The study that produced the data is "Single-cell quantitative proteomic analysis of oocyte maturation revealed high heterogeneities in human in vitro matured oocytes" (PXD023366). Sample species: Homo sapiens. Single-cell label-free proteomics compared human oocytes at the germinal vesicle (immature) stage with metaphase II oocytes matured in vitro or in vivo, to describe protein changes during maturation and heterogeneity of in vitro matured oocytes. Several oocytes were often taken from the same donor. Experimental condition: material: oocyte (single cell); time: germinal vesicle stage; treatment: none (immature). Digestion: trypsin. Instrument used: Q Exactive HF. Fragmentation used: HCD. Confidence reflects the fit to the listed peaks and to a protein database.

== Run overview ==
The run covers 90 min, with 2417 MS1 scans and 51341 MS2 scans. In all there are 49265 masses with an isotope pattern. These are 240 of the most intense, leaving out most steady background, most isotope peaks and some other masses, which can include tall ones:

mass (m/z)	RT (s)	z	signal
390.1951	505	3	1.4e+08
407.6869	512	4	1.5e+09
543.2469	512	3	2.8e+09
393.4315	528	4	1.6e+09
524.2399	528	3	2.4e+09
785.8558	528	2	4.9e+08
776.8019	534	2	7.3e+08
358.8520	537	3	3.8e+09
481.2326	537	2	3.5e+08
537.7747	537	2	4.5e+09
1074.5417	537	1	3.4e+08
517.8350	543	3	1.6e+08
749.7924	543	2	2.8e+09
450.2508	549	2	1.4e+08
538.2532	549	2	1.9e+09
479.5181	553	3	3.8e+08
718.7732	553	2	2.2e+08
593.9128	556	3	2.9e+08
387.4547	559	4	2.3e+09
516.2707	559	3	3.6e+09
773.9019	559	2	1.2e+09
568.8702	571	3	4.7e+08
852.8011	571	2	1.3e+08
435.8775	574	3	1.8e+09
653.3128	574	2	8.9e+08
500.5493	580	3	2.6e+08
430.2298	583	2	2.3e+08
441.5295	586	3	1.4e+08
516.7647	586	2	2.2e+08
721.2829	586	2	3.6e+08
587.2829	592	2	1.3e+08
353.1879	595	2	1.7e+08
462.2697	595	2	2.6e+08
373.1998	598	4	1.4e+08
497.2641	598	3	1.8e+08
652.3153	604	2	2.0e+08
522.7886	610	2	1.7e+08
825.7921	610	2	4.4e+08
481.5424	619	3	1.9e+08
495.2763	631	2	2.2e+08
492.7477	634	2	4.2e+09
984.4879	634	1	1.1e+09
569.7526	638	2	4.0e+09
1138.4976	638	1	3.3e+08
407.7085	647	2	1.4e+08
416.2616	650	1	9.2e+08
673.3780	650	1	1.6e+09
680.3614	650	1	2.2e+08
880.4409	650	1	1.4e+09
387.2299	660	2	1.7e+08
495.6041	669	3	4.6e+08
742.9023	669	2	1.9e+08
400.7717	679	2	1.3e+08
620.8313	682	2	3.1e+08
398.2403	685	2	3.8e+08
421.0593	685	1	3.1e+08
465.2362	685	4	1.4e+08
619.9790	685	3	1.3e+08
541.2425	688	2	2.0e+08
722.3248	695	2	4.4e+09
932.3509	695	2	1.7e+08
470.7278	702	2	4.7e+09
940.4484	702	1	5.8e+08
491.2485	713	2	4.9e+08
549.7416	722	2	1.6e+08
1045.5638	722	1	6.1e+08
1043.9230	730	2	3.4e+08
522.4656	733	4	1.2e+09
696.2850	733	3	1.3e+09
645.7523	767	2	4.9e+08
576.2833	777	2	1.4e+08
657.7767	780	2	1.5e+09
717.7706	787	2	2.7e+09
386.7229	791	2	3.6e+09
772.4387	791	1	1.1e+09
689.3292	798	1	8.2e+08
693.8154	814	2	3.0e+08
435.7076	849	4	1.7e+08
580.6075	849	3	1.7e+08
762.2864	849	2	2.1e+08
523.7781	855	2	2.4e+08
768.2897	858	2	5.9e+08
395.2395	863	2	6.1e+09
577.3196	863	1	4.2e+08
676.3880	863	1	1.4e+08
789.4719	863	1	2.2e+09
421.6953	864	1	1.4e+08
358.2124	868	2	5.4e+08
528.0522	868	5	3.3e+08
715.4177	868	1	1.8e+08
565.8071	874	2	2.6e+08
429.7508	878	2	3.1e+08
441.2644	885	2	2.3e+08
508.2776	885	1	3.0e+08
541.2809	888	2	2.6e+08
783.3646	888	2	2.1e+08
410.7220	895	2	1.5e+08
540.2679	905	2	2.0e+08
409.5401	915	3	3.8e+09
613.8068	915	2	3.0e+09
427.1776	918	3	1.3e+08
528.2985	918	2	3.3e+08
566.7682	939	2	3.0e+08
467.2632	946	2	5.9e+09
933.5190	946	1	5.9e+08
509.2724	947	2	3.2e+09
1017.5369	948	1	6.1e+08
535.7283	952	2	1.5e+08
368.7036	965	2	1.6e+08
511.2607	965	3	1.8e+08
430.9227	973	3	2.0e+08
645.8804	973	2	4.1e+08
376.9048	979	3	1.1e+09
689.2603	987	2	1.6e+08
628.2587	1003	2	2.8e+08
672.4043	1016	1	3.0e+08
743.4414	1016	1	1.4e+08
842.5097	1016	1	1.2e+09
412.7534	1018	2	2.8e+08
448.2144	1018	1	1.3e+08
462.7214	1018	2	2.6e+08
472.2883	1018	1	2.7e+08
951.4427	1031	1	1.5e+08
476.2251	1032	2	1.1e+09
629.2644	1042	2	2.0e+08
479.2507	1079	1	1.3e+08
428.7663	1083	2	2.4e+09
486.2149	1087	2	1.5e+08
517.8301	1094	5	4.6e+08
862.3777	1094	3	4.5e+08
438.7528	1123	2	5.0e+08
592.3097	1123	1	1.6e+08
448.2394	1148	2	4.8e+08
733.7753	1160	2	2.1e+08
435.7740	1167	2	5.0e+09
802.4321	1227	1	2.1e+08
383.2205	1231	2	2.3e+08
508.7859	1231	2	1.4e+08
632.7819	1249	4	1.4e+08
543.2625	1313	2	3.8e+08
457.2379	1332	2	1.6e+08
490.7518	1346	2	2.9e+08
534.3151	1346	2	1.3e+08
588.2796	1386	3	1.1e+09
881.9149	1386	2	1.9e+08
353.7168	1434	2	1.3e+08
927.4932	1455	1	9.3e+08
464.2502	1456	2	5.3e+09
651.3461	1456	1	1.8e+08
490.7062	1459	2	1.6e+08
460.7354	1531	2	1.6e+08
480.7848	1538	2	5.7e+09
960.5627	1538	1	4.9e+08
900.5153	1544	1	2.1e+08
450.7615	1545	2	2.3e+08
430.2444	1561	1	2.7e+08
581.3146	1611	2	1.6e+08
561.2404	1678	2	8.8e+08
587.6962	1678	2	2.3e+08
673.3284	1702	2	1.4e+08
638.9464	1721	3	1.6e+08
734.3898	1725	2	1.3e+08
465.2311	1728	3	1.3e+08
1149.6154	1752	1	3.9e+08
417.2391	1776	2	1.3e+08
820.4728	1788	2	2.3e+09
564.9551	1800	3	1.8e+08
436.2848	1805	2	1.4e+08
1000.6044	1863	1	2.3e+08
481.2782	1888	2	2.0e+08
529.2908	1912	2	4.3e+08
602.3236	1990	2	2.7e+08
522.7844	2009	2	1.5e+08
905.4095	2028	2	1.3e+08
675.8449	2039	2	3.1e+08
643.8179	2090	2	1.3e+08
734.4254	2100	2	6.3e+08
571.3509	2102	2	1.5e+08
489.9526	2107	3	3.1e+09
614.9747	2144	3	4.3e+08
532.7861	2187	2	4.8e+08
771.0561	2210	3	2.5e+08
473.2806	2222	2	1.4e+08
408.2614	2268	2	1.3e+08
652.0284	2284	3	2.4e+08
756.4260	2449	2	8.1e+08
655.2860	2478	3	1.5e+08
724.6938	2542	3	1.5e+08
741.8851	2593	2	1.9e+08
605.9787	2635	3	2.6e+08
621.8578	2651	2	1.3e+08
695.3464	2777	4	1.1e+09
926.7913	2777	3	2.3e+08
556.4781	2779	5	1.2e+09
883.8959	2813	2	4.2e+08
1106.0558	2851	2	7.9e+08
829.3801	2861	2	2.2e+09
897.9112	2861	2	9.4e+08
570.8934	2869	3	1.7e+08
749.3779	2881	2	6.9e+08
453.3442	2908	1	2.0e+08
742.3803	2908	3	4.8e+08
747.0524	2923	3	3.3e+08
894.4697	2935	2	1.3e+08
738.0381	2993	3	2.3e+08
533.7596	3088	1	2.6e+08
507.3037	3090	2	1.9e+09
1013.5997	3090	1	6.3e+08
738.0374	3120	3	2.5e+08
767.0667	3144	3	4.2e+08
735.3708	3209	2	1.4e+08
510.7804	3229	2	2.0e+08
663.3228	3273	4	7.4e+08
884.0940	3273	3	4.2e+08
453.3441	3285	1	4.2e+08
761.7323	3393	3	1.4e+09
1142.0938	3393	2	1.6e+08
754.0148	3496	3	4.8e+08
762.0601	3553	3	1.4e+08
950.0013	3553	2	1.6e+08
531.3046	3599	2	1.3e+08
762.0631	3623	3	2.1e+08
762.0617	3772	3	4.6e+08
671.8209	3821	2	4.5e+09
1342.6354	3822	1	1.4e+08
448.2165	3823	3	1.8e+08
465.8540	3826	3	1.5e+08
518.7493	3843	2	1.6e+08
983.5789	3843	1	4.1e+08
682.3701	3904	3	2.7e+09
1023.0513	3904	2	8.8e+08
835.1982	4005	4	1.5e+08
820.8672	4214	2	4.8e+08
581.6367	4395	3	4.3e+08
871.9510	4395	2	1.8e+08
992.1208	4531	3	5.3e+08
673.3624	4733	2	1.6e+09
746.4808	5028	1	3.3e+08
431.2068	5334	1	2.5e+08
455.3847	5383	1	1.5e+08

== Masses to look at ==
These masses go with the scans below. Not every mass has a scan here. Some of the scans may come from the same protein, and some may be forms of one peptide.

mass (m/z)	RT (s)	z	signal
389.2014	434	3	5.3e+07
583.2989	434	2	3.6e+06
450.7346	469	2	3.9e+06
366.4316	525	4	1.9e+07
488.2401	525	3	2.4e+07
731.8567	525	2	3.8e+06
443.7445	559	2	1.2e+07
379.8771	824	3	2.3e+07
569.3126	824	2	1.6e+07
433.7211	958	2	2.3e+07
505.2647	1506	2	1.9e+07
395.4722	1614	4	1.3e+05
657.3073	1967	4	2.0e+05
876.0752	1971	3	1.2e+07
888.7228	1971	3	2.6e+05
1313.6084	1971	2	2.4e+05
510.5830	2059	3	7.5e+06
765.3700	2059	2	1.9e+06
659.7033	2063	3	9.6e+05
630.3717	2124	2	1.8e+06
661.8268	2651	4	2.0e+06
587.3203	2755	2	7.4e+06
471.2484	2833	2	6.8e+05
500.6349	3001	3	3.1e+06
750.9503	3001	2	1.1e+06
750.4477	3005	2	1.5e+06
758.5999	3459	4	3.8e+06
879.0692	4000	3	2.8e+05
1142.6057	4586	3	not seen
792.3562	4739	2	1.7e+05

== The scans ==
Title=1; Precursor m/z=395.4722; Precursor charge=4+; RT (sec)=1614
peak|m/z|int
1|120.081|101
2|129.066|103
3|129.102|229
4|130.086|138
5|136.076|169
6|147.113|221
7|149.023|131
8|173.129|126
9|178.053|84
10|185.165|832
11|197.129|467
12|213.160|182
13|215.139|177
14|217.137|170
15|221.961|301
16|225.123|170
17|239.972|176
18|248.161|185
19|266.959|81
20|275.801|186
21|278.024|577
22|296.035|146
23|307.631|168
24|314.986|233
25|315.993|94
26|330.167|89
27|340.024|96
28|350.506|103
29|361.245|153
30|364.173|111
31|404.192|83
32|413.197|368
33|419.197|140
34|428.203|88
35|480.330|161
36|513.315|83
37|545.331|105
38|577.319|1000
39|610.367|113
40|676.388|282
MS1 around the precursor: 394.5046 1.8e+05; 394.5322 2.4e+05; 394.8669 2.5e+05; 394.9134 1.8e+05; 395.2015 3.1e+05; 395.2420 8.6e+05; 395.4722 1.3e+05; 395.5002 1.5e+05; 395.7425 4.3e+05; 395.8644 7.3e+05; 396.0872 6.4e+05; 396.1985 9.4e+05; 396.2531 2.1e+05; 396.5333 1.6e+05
Suggested sequence: no confident match

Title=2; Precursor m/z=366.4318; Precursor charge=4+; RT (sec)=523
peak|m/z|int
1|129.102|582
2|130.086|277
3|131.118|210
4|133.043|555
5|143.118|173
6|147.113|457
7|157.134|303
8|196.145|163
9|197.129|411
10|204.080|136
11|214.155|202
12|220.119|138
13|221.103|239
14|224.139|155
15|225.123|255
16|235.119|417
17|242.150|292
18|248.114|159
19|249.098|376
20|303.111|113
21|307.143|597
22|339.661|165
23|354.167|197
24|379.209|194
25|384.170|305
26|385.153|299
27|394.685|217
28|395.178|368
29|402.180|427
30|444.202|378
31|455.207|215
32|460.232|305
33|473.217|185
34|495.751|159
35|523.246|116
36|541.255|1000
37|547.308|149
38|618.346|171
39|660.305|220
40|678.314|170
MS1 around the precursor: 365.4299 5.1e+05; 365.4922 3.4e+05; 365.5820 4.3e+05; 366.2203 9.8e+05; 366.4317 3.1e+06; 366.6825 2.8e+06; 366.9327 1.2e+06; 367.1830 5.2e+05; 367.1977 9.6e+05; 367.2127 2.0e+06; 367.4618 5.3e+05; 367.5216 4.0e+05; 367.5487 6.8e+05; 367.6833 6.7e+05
Suggested sequence: QLC(+57.02)AALQHPHC(+57.02)K (near certain, 99%)
Assignments: y(4) at 541.26, y(2) at 307.14, y(1)-H2O at 129.10, Imm-C(cam) at 133.04, y(1) at 147.11, b(3) at 402.18, internal HP at 235.12, y(3) at 444.20, y(6)-NH3++ at 395.18, y(7)++ at 460.23, b(3)-H2O at 384.17, b(3)-NH3 at 385.15, b(2) at 242.15, y(1)-NH3 at 130.09, b(2)-NH3 at 225.12, b(4)-H2O at 455.21, a(2) at 214.16, internal LQH at 379.21, b(4) at 473.22, y(5) at 678.31, y(5)++ at 339.66, y(8)++ at 495.75, b(2)-H2O at 224.14, y(4)-H2O at 523.25, internal C(+57.02)AA at 303.11

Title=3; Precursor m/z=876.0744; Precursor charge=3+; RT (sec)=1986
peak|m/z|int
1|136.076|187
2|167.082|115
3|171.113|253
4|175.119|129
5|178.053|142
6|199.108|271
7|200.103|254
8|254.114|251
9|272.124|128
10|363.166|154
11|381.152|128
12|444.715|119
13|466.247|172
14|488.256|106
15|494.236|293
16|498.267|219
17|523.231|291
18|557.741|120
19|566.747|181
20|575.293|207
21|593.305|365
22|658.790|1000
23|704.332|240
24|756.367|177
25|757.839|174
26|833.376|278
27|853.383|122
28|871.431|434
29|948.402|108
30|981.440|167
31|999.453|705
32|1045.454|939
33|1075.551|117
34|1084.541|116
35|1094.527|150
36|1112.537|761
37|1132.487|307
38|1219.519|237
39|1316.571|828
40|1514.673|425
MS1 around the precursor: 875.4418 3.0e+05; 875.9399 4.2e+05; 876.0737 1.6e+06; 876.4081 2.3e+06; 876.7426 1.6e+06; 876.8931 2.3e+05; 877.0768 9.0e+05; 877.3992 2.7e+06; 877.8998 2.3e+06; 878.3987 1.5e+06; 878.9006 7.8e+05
Suggested sequence: EGGHIVYDQLPTPSSPDESENQAR (near certain, 99%)
Assignments: y(12)++ at 658.79, y(9) at 1045.45, y(12) at 1316.57, b(10) at 1112.54, b(9) at 999.45, y(14) at 1514.67, b(6) at 593.31, y(10) at 1132.49, b(5) at 494.24, y(9)++ at 523.23, y(7) at 833.38, internal PT at 199.11, internal QA at 200.10, internal PT-CO at 171.11, internal PSS-H2O at 254.11, y(6) at 704.33, y(11) at 1219.52, b(6)-H2O at 575.29, Imm-Y at 136.08, y(10)++ at 566.75, b(7) at 756.37, y(14)++ at 757.84, b(9)-H2O at 981.44, b(10)-H2O at 1094.53, y(1) at 175.12, internal PSS at 272.12, b(4) at 381.15, b(8)-H2O at 853.38, y(10)-H2O++ at 557.74, a(10) at 1084.54, y(8) at 948.40, y(4) at 488.26

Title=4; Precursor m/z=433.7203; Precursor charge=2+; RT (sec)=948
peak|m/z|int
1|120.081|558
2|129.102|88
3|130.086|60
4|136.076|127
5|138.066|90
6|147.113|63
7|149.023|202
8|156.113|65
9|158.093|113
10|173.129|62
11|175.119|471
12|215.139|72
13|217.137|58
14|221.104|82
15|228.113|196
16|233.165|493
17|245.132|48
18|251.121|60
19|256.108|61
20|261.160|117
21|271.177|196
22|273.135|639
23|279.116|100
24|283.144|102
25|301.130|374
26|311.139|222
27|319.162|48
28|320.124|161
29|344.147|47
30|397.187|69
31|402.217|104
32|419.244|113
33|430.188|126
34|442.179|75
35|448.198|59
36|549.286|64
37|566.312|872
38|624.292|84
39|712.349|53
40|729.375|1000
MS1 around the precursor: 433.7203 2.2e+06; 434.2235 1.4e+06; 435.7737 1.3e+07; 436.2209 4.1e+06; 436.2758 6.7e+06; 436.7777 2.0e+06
Suggested sequence: RM(+15.99)SGMIR (very likely, 85%); else something else (long shot, 15%)
Assignments: y(1) at 175.12, y(2)-NH3 at 271.18, b(4)-H2O at 430.19, y(1)-NH3 at 158.09, y(3) at 419.24, y(3)-NH3 at 402.22, b(4) at 448.20

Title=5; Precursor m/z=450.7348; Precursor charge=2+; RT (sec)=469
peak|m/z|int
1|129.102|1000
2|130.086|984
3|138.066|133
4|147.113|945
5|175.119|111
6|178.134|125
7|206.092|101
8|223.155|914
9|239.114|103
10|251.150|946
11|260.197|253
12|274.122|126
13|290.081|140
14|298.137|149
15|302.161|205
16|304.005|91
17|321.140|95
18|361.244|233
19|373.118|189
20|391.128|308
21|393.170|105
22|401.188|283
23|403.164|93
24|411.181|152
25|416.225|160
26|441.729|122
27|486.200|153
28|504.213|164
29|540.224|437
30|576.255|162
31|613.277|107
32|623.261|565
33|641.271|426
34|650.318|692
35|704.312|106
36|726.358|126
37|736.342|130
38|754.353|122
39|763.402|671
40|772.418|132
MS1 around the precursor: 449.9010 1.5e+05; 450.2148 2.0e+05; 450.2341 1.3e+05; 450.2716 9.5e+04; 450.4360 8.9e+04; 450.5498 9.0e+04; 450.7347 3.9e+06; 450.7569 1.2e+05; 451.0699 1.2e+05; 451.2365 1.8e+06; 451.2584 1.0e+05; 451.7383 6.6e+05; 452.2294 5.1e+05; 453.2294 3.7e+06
Suggested sequence: HLC(+57.02)ETLK (near certain, 99%)
Assignments: y(1)-H2O at 129.10, y(1)-NH3 at 130.09, b(2) at 251.15, y(1) at 147.11, a(2) at 223.16, y(5) at 650.32, y(6) at 763.40, b(5)-H2O at 623.26, b(4) at 540.22, b(5) at 641.27, internal C(+57.02)ET at 391.13, y(2) at 260.20, y(3) at 361.24, internal C(+57.02)ET-H2O at 373.12, internal LC(+57.02)ET at 504.21, b(3) at 411.18, internal C(+57.02)E at 290.08, b(6)-H2O at 736.34, internal LC(+57.02) at 274.12, a(6) at 726.36, precursor-H2O++ at 441.73, b(6) at 754.35, a(5) at 613.28, b(3)-H2O at 393.17, b(5)++ at 321.14, internal LC(+57.02)E at 403.16

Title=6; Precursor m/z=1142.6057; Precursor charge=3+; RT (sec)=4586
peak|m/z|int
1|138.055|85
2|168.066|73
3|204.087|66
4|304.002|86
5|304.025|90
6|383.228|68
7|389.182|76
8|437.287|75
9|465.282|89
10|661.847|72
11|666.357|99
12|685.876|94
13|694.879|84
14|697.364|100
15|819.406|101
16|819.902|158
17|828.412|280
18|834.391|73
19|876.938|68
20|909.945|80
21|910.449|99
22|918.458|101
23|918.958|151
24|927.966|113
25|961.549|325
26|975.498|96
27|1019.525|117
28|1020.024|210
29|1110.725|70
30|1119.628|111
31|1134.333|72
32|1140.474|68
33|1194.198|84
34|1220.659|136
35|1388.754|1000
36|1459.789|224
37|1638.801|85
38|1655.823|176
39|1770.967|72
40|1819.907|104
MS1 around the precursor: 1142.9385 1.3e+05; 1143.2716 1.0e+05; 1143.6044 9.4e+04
Suggested sequence: QRPIHLSFDIDAFDPTLAPATGTPVVGGLTYR (very likely, 90%)
Assignments: y(14) at 1388.75, y(9) at 961.55, b(14)++ at 828.41, y(15) at 1459.79, b(18)++ M+1 at 1020.02, b(14) at 1655.82, b(14)-NH3++ at 819.90, b(16)-NH3++ at 918.96, y(12) at 1220.66, b(18)++ at 1019.53, y(11) at 1119.63, b(16)-H2O++ at 918.46, b(14)-H2O++ at 819.41, b(12)++ at 697.36, y(6) at 666.36, b(17)-NH3++ at 975.50, y(14)-H2O++ at 685.88, b(14)-NH3 at 1638.80, y(14)++ at 694.88, b(11)++ at 661.85, y(18) at 1770.97, b(15)++ at 876.94, internal PTLA at 383.23

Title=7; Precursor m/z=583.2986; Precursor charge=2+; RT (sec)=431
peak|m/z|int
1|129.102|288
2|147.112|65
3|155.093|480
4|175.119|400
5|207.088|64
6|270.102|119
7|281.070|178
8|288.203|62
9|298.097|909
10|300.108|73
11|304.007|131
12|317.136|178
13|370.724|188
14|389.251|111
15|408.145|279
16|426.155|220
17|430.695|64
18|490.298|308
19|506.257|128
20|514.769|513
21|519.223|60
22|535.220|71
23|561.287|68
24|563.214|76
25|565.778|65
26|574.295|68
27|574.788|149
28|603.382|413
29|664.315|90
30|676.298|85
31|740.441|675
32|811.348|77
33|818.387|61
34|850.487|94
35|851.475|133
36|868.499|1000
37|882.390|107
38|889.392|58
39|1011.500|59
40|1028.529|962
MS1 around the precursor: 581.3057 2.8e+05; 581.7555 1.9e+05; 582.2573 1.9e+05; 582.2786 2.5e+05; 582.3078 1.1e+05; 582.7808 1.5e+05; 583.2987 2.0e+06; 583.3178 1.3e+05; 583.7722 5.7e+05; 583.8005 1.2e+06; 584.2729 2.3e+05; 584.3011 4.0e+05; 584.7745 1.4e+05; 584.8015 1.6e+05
Suggested sequence: HC(+57.02)QHLTTLR (near certain, 99%)
Assignments: y(7) at 868.50, y(8) at 1028.53, b(2) at 298.10, y(6) at 740.44, y(8)++ at 514.77, y(5) at 603.38, y(1) at 175.12, y(4) at 490.30, b(3)-H2O at 408.15, b(3) at 426.16, y(6)++ at 370.72, precursor-NH3++ at 574.79, y(7)-NH3 at 851.48, y(8)-NH3++ at 506.26, a(2) at 270.10, y(3) at 389.25, y(7)-H2O at 850.49, b(5) at 676.30, b(4) at 563.21, a(4) at 535.22, precursor-H2O++ at 574.30, b(7)-H2O++ at 430.70, y(2) at 288.20, y(8)-NH3 at 1011.50

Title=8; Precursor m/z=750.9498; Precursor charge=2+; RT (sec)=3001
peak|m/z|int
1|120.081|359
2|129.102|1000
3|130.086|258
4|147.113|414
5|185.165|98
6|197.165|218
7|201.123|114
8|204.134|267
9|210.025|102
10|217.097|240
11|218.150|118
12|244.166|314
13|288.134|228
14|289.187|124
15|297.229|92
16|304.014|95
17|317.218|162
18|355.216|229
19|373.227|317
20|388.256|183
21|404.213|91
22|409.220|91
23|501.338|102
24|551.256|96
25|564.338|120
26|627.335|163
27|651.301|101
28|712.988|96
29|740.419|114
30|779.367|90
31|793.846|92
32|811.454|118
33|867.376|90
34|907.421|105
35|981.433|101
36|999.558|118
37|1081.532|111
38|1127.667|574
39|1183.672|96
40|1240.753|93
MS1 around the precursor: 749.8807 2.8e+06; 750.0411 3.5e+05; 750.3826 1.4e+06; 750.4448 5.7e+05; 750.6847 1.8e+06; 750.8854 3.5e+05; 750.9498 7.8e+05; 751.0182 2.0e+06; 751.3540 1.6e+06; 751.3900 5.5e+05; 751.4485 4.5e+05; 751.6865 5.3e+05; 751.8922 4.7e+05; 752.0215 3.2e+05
Suggested sequence: KMLPESSLLIALGK at M+1 (near certain, 99%)
Assignments: y(1)-H2O at 129.10, y(11) at 1127.67, y(1) at 147.11, b(3) at 373.23, y(2) at 204.13, y(1)-NH3 at 130.09, b(3)-H2O at 355.22, y(4) at 388.26, internal PESSLL at 627.34, y(3) at 317.22, y(11)++ at 564.34, b(9) at 999.56, y(5) at 501.34, b(11) at 1183.67, y(12) at 1240.75

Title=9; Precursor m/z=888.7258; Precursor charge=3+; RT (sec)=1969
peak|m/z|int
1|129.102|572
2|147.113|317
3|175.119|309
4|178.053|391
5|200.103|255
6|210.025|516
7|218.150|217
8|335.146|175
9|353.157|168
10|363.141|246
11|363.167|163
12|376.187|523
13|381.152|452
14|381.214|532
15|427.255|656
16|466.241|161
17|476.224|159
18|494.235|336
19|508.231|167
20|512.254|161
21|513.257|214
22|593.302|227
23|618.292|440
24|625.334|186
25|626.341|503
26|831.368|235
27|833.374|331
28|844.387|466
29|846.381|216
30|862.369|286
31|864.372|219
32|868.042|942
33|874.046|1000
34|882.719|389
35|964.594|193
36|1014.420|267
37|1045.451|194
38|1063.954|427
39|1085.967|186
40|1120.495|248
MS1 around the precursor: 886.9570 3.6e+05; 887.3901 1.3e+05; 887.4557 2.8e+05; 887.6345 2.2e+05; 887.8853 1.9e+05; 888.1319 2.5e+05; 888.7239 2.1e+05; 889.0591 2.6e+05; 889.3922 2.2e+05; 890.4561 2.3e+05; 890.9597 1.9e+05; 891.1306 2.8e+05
Suggested sequence: EGGHIVYDQLPTPSSPDESENQAR with a potassium ion in place of a proton (+37.956 Da); the site is not settled (toss-up, 40%); else something else (toss-up, 60%)
Assignments: b(4) at 381.15, precursor-H2O+++ at 882.72, b(5) at 494.24, y(7) at 833.37, y(1) at 175.12, b(4)-H2O at 363.14, b(6) at 593.30, y(9) at 1045.45, y(19)++ at 1085.97, a(4) at 353.16, a(5) at 466.24, b(5)-H2O at 476.22

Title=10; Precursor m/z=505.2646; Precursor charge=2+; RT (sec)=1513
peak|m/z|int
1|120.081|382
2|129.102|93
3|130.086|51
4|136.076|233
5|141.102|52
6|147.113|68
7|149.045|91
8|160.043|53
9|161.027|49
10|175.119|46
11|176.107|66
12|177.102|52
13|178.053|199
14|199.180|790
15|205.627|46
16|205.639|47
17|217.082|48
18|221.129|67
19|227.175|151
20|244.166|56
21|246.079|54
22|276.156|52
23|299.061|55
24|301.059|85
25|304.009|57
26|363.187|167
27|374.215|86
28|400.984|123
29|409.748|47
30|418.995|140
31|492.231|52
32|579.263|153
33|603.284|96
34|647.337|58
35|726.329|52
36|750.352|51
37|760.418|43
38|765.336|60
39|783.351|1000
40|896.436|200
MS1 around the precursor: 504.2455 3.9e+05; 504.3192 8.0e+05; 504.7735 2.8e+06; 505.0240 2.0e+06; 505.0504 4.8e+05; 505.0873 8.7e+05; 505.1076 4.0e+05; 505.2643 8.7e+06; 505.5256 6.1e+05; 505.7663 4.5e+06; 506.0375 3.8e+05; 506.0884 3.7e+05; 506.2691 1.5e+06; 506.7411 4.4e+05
Suggested sequence: LLGFSESEK (near certain, 99%)
Assignments: y(7) at 783.35, a(2) at 199.18, Imm-F at 120.08, y(8) at 896.44, y(3) at 363.19, y(5) at 579.26, b(2) at 227.18, y(1)-H2O at 129.10, y(1) at 147.11, y(7)-H2O at 765.34, b(6) at 647.34, y(2) at 276.16, y(4) at 492.23, y(6) at 726.33, y(1)-NH3 at 130.09, internal SE at 217.08

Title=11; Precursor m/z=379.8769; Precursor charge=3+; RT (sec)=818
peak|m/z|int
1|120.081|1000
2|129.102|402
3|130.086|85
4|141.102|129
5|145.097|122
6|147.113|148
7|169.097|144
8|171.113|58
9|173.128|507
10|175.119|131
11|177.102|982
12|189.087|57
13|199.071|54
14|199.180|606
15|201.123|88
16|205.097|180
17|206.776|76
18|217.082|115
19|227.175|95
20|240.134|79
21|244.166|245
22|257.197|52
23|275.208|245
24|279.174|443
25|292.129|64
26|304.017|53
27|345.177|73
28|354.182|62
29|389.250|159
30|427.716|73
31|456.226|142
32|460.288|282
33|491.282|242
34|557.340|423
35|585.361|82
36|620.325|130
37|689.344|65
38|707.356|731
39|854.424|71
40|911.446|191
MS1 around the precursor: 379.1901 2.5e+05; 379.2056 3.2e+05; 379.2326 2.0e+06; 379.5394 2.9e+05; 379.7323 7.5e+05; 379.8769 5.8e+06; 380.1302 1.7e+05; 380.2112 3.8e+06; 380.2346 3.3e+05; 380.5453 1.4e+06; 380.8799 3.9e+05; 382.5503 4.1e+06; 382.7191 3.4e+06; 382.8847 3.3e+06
Compared with scan 10, this peptide measures about 128.09 Da heavier. Shared peaks include scan 10's b(2) and y(1). Shifted by that mass: scan 10's y(3) to 491.28 (y(4) here), y(4) to 620.33 (y(5) here), y(5) to 707.36 (y(6) here), y(6) to 854.42 (y(7) here), y(7) to 911.45 (y(8) here).
Suggested sequence: LLGFSESEKK (near certain, 99%)
Assignments: Imm-F at 120.08, internal GF-CO at 177.10, y(6) at 707.36, a(2) at 199.18, y(1)-H2O at 129.10, y(2) at 275.21, y(4) at 491.28, y(8) at 911.45, internal GF at 205.10, y(1) at 147.11, y(8)++ at 456.23, y(5) at 620.33, internal SE at 217.08, b(2) at 227.18, y(1)-NH3 at 130.09, y(6)-H2O++ at 345.18, y(7)++ at 427.72, y(7) at 854.42, y(6)-H2O at 689.34, internal GFS at 292.13, y(6)++ at 354.18, internal LG at 171.11, internal SE-CO at 189.09, internal SE-H2O at 199.07, y(2)-H2O at 257.20

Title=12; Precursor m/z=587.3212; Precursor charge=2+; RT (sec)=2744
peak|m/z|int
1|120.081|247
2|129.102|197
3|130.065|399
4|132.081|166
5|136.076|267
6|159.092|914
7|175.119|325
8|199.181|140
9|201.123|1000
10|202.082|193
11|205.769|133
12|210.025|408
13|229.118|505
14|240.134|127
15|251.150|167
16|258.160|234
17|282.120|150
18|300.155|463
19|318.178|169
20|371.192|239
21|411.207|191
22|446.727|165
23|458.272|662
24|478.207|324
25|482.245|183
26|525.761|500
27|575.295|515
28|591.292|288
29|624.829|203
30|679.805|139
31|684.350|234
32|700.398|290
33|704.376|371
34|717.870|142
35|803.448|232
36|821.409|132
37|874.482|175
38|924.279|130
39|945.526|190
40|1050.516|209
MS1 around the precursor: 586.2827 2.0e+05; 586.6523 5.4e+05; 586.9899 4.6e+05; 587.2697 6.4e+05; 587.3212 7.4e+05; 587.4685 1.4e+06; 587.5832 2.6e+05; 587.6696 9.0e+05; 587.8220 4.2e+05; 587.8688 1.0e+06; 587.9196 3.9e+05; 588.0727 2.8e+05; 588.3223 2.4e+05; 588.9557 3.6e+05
Suggested sequence: DIAAVLIC(+57.02)NGK (near certain, 99%)
Assignments: a(2) at 201.12, b(2) at 229.12, b(3) at 300.16, y(6) at 704.38, y(4) at 478.21, y(5) at 591.29, b(4) at 371.19, y(7) at 803.45, y(1)-H2O at 129.10, y(9) at 945.53, y(8) at 874.48, y(3) at 318.18

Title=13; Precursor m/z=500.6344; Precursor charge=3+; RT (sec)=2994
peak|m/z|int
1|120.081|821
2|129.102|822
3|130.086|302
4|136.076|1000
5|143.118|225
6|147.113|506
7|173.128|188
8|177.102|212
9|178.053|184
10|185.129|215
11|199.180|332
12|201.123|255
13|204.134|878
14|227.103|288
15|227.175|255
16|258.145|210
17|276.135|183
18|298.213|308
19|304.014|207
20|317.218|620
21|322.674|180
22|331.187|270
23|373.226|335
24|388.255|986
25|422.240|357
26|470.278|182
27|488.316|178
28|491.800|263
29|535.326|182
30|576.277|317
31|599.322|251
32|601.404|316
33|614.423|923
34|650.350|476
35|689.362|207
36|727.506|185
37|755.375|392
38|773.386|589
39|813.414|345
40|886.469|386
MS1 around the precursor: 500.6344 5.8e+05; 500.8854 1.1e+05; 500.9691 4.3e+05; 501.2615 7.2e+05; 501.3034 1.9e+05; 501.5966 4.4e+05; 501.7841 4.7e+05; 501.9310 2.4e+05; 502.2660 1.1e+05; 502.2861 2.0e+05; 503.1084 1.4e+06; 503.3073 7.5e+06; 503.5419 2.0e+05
Suggested sequence: KMLPESSLLIALGK (near certain, 99%)
Assignments: y(4) at 388.26, y(6) at 614.42, y(2) at 204.13, y(1)-H2O at 129.10, y(3) at 317.22, b(7) at 773.39, y(1) at 147.11, b(7)-H2O at 755.38, b(8) at 886.47, b(3) at 373.23, internal LL-CO at 199.18, internal LIA at 298.21, y(1)-NH3 at 130.09, internal PE at 227.10, internal SL at 201.12, internal LL at 227.18, b(5) at 599.32, internal IA at 185.13, internal SL-CO at 173.13, y(7) at 727.51, b(4) at 470.28
Likely also present: GFKDQIYDIFQK (3+, m/z 501.26): y(3) at 422.24, y(4) at 535.33, b(5) at 576.28, y(5) at 650.35, b(6) at 689.36, y(6) at 813.41

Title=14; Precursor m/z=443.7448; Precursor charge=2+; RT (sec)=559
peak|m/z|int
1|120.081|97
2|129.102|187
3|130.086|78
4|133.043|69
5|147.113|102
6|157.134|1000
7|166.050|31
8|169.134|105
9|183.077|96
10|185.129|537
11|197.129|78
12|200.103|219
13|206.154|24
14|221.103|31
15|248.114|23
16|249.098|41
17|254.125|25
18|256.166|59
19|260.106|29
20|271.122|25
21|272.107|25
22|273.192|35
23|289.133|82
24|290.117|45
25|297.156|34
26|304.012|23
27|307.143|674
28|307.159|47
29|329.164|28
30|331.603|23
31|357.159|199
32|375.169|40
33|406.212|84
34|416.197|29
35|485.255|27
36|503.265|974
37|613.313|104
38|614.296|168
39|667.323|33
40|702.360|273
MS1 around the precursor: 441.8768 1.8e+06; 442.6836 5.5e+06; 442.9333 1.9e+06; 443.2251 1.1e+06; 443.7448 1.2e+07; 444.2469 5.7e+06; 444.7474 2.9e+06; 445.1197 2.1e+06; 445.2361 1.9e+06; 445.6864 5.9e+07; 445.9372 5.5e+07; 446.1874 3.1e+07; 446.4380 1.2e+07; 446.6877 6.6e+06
Suggested sequence: ALAQPVC(+57.02)K (near certain, 99%)
Assignments: a(2) at 157.13, y(4) at 503.27, y(2) at 307.14, b(2) at 185.13, y(6) at 702.36, internal AQ at 200.10, internal PVC(+57.02) at 357.16, y(1)-H2O at 129.10, y(5)-NH3 at 614.30, internal PV-CO at 169.13, y(1) at 147.11, y(3) at 406.21, y(2)-H2O at 289.13, y(1)-NH3 at 130.09, internal PV at 197.13, Imm-C(cam) at 133.04, b(3) at 256.17, y(2)-NH3 at 290.12, internal AQP at 297.16, internal VC(+57.02) at 260.11, y(4)-H2O at 485.26

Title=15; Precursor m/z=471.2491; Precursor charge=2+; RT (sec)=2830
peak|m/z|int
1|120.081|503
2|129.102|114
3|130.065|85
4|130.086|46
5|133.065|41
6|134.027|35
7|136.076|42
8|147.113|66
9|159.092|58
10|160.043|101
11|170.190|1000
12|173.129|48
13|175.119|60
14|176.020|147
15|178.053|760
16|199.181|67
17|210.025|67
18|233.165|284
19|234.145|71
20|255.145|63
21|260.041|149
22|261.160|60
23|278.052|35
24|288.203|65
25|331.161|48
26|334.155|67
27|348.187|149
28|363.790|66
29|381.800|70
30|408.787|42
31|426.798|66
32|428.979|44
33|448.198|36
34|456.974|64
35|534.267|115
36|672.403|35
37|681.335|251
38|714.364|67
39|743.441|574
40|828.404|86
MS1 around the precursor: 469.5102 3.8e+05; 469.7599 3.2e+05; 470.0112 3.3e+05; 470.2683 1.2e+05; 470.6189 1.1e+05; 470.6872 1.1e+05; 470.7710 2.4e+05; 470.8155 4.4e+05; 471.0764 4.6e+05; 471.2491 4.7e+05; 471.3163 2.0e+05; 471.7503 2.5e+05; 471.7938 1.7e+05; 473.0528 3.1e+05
Suggested sequence: LFFWNSK (near certain, 99%)
Assignments: Imm-F at 120.08, a(2) at 233.17, y(5) at 681.34, y(3) at 348.19, y(4) at 534.27, y(1)-H2O at 129.10, y(6) at 828.40, y(2) at 234.15, y(1) at 147.11, b(2) at 261.16, Imm-W at 159.09, y(3)-NH3 at 331.16, y(1)-NH3 at 130.09, internal FWN at 448.20

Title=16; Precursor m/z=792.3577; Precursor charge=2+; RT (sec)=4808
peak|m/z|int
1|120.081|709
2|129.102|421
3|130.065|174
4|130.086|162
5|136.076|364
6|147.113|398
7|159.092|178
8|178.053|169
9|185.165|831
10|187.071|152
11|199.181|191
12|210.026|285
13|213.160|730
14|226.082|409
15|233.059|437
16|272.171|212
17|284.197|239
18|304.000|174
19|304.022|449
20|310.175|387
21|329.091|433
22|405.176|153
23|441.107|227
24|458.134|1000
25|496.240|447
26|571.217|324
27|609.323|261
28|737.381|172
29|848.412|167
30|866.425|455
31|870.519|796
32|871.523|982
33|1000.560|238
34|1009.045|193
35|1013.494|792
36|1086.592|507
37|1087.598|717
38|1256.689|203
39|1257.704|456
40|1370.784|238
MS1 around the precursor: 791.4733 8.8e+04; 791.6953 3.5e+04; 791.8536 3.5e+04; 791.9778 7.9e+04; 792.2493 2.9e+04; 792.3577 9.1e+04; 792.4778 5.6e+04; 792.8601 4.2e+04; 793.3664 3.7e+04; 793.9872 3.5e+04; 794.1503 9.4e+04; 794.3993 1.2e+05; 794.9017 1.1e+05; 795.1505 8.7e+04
Suggested sequence: no peptide assigned

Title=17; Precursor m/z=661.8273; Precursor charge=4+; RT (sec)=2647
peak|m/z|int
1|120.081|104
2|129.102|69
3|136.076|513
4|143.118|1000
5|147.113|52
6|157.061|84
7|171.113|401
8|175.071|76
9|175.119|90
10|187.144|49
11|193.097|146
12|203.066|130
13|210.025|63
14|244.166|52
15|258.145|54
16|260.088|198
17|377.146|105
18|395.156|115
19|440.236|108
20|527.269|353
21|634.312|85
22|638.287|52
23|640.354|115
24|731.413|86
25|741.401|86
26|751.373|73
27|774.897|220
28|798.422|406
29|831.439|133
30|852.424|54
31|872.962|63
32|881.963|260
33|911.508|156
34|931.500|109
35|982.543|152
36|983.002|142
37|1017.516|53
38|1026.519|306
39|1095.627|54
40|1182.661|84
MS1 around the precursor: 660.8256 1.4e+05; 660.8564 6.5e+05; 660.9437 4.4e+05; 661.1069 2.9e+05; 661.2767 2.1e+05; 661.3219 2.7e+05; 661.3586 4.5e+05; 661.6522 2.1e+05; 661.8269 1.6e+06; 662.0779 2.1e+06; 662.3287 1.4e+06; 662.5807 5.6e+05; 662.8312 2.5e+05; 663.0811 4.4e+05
Suggested sequence: AVSDGYSCVTLGGDHSLAIGTISGHAR (near certain, 99%)
Assignments: a(2) at 143.12, Imm-Y at 136.08, y(8) at 798.42, b(2) at 171.11, y(5) at 527.27, y(21)++ at 1026.52, y(18)++ at 881.96, y(16)++ at 774.90, internal SDG at 260.09, y(9) at 911.51, y(10) at 982.54, y(20)++ at 983.00, y(17)++ at 831.44, internal SD at 203.07, y(6) at 640.35, y(19)++ at 931.50, y(4) at 440.24, y(1) at 175.12, y(7) at 741.40, y(12) at 1182.66, internal SD-CO at 175.07, y(18)-H2O++ at 872.96, y(11) at 1095.63, b(3) at 258.15, y(21)-H2O++ at 1017.52

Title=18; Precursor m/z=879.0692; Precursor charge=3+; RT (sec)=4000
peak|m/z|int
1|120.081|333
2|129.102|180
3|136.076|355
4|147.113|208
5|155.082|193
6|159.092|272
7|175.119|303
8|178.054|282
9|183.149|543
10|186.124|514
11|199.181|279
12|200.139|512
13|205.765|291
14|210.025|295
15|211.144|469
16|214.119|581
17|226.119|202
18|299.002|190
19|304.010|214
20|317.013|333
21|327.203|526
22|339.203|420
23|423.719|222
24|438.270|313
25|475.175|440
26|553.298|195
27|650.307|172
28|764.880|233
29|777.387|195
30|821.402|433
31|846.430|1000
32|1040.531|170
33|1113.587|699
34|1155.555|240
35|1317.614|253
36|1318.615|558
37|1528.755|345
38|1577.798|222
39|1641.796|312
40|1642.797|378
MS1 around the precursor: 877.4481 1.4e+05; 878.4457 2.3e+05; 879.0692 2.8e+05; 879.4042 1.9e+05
Suggested sequence: none found

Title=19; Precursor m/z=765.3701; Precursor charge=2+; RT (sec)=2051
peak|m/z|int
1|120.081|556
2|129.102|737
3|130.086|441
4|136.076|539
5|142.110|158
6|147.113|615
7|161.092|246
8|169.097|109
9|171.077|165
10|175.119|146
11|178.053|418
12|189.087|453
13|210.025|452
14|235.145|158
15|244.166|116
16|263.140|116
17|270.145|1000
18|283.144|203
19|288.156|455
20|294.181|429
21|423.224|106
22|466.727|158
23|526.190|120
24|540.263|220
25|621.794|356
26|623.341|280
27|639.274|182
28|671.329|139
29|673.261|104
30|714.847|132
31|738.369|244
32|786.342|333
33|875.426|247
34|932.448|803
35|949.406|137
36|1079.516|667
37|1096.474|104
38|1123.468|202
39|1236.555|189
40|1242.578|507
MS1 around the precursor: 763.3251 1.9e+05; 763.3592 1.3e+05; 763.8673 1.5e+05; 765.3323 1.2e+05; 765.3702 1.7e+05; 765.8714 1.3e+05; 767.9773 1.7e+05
Suggested sequence: TSVYFGHDSELFK (near certain, 99%)
Assignments: b(3)-H2O at 270.15, y(8) at 932.45, y(1)-H2O at 129.10, y(9) at 1079.52, y(1) at 147.11, Imm-F at 120.08, Imm-Y at 136.08, y(10) at 1242.58, b(3) at 288.16, b(2) at 189.09, y(1)-NH3 at 130.09, y(2) at 294.18, y(10)++ at 621.79, y(5) at 623.34, y(7) at 875.43, a(2) at 161.09, y(6) at 738.37, y(9)++ at 540.26, b(10) at 1123.47, b(11) at 1236.56, b(2)-H2O at 171.08, internal VY-CO at 235.15, y(8)++ at 466.73, y(11)++ at 671.33, y(12)++ at 714.85, internal VY at 263.14

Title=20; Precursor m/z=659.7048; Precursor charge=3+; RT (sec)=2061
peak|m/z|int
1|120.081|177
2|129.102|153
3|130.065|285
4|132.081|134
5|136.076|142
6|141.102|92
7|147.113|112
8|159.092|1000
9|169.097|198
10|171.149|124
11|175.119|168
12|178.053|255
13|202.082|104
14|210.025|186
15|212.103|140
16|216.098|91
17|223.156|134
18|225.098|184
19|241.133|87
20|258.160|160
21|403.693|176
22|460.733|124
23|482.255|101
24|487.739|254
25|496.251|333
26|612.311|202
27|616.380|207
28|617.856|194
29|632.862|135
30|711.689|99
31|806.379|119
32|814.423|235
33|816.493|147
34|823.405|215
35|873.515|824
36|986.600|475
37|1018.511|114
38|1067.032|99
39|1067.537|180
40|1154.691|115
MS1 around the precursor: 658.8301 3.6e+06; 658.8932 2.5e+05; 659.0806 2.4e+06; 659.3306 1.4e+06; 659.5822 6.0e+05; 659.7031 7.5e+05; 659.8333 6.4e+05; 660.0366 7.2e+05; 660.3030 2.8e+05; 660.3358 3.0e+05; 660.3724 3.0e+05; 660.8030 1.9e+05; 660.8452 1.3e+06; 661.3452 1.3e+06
Suggested sequence: RPKDDPNPAIGSITQLVR (very likely, 90%)
Assignments: y(8) at 873.52, y(9) at 986.60, b(9)++ at 496.25, b(9)-NH3++ at 487.74, b(7) at 823.41, y(5) at 616.38, b(5) at 612.31, internal PA at 169.10, b(7)-NH3++ at 403.69, y(1) at 175.12, y(7) at 816.49, internal PN at 212.10, b(8)++ at 460.73, b(7)-NH3 at 806.38, y(11) at 1154.69, internal PA-CO at 141.10

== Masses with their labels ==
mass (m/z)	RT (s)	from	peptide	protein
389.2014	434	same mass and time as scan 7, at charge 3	HC(+57.02)QHLTTLR	NLRP9
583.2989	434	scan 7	HC(+57.02)QHLTTLR	NLRP9
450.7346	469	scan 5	HLC(+57.02)ETLK	NLRP9
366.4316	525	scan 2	QLC(+57.02)AALQHPHC(+57.02)K	NLRP9
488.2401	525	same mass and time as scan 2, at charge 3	QLC(+57.02)AALQHPHC(+57.02)K	NLRP9
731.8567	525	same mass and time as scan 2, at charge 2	QLC(+57.02)AALQHPHC(+57.02)K	NLRP9
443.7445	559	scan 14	ALAQPVC(+57.02)K	NLRP9
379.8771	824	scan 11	LLGFSESEKK	NLRP9
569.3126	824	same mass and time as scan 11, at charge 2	LLGFSESEKK	NLRP9
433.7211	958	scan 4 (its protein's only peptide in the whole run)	RM(+15.99)SGMIR	GLE1 (rests on one peptide)
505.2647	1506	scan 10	LLGFSESEK	NLRP9
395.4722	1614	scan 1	unassigned	-
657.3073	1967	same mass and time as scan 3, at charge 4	EGGHIVYDQLPTPSSPDESENQAR	ARG2
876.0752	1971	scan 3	EGGHIVYDQLPTPSSPDESENQAR	ARG2
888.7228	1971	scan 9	EGGHIVYDQLPTPSSPDESENQAR with a potassium ion in place of a proton (+37.956 Da); the site is not settled (only a guess)	ARG2, if the peptide is right
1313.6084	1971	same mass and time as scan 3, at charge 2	EGGHIVYDQLPTPSSPDESENQAR	ARG2
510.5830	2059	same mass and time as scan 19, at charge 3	TSVYFGHDSELFK	NLRP9
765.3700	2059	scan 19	TSVYFGHDSELFK	NLRP9
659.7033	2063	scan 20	RPKDDPNPAIGSITQLVR	NLRP9
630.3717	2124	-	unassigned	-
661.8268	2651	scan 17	AVSDGYSCVTLGGDHSLAIGTISGHAR	ARG2
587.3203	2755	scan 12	DIAAVLIC(+57.02)NGK	NLRP9
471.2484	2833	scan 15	LFFWNSK	ACO1
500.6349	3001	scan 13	KMLPESSLLIALGK	NLRP9
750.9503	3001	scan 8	KMLPESSLLIALGK at M+1	NLRP9
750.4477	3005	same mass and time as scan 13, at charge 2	KMLPESSLLIALGK	NLRP9
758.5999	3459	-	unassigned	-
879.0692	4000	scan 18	unassigned	-
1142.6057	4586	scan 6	QRPIHLSFDIDAFDPTLAPATGTPVVGGLTYR	ARG2
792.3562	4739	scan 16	unassigned	-

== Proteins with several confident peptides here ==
- Scans 2, 5, 7, 8, 10, 11, 12, 13, 14, 19 and 20: 10 peptides of NACHT, LRR and PYD domains-containing protein 9 (NLRP9, Q7RTR0). These scans cover residues 264-277, 295-304, 461-478, 587-595, 653-660, 667-679, 704-710, 847-857 and 875-886 of its 991 residues.
- Scans 3, 6 and 17: 3 peptides of Arginase-2, mitochondrial (ARG2, P78540). These scans cover residues 106-132, 243-274 and 328-351 of its 354 residues. Scan 9 may belong here too.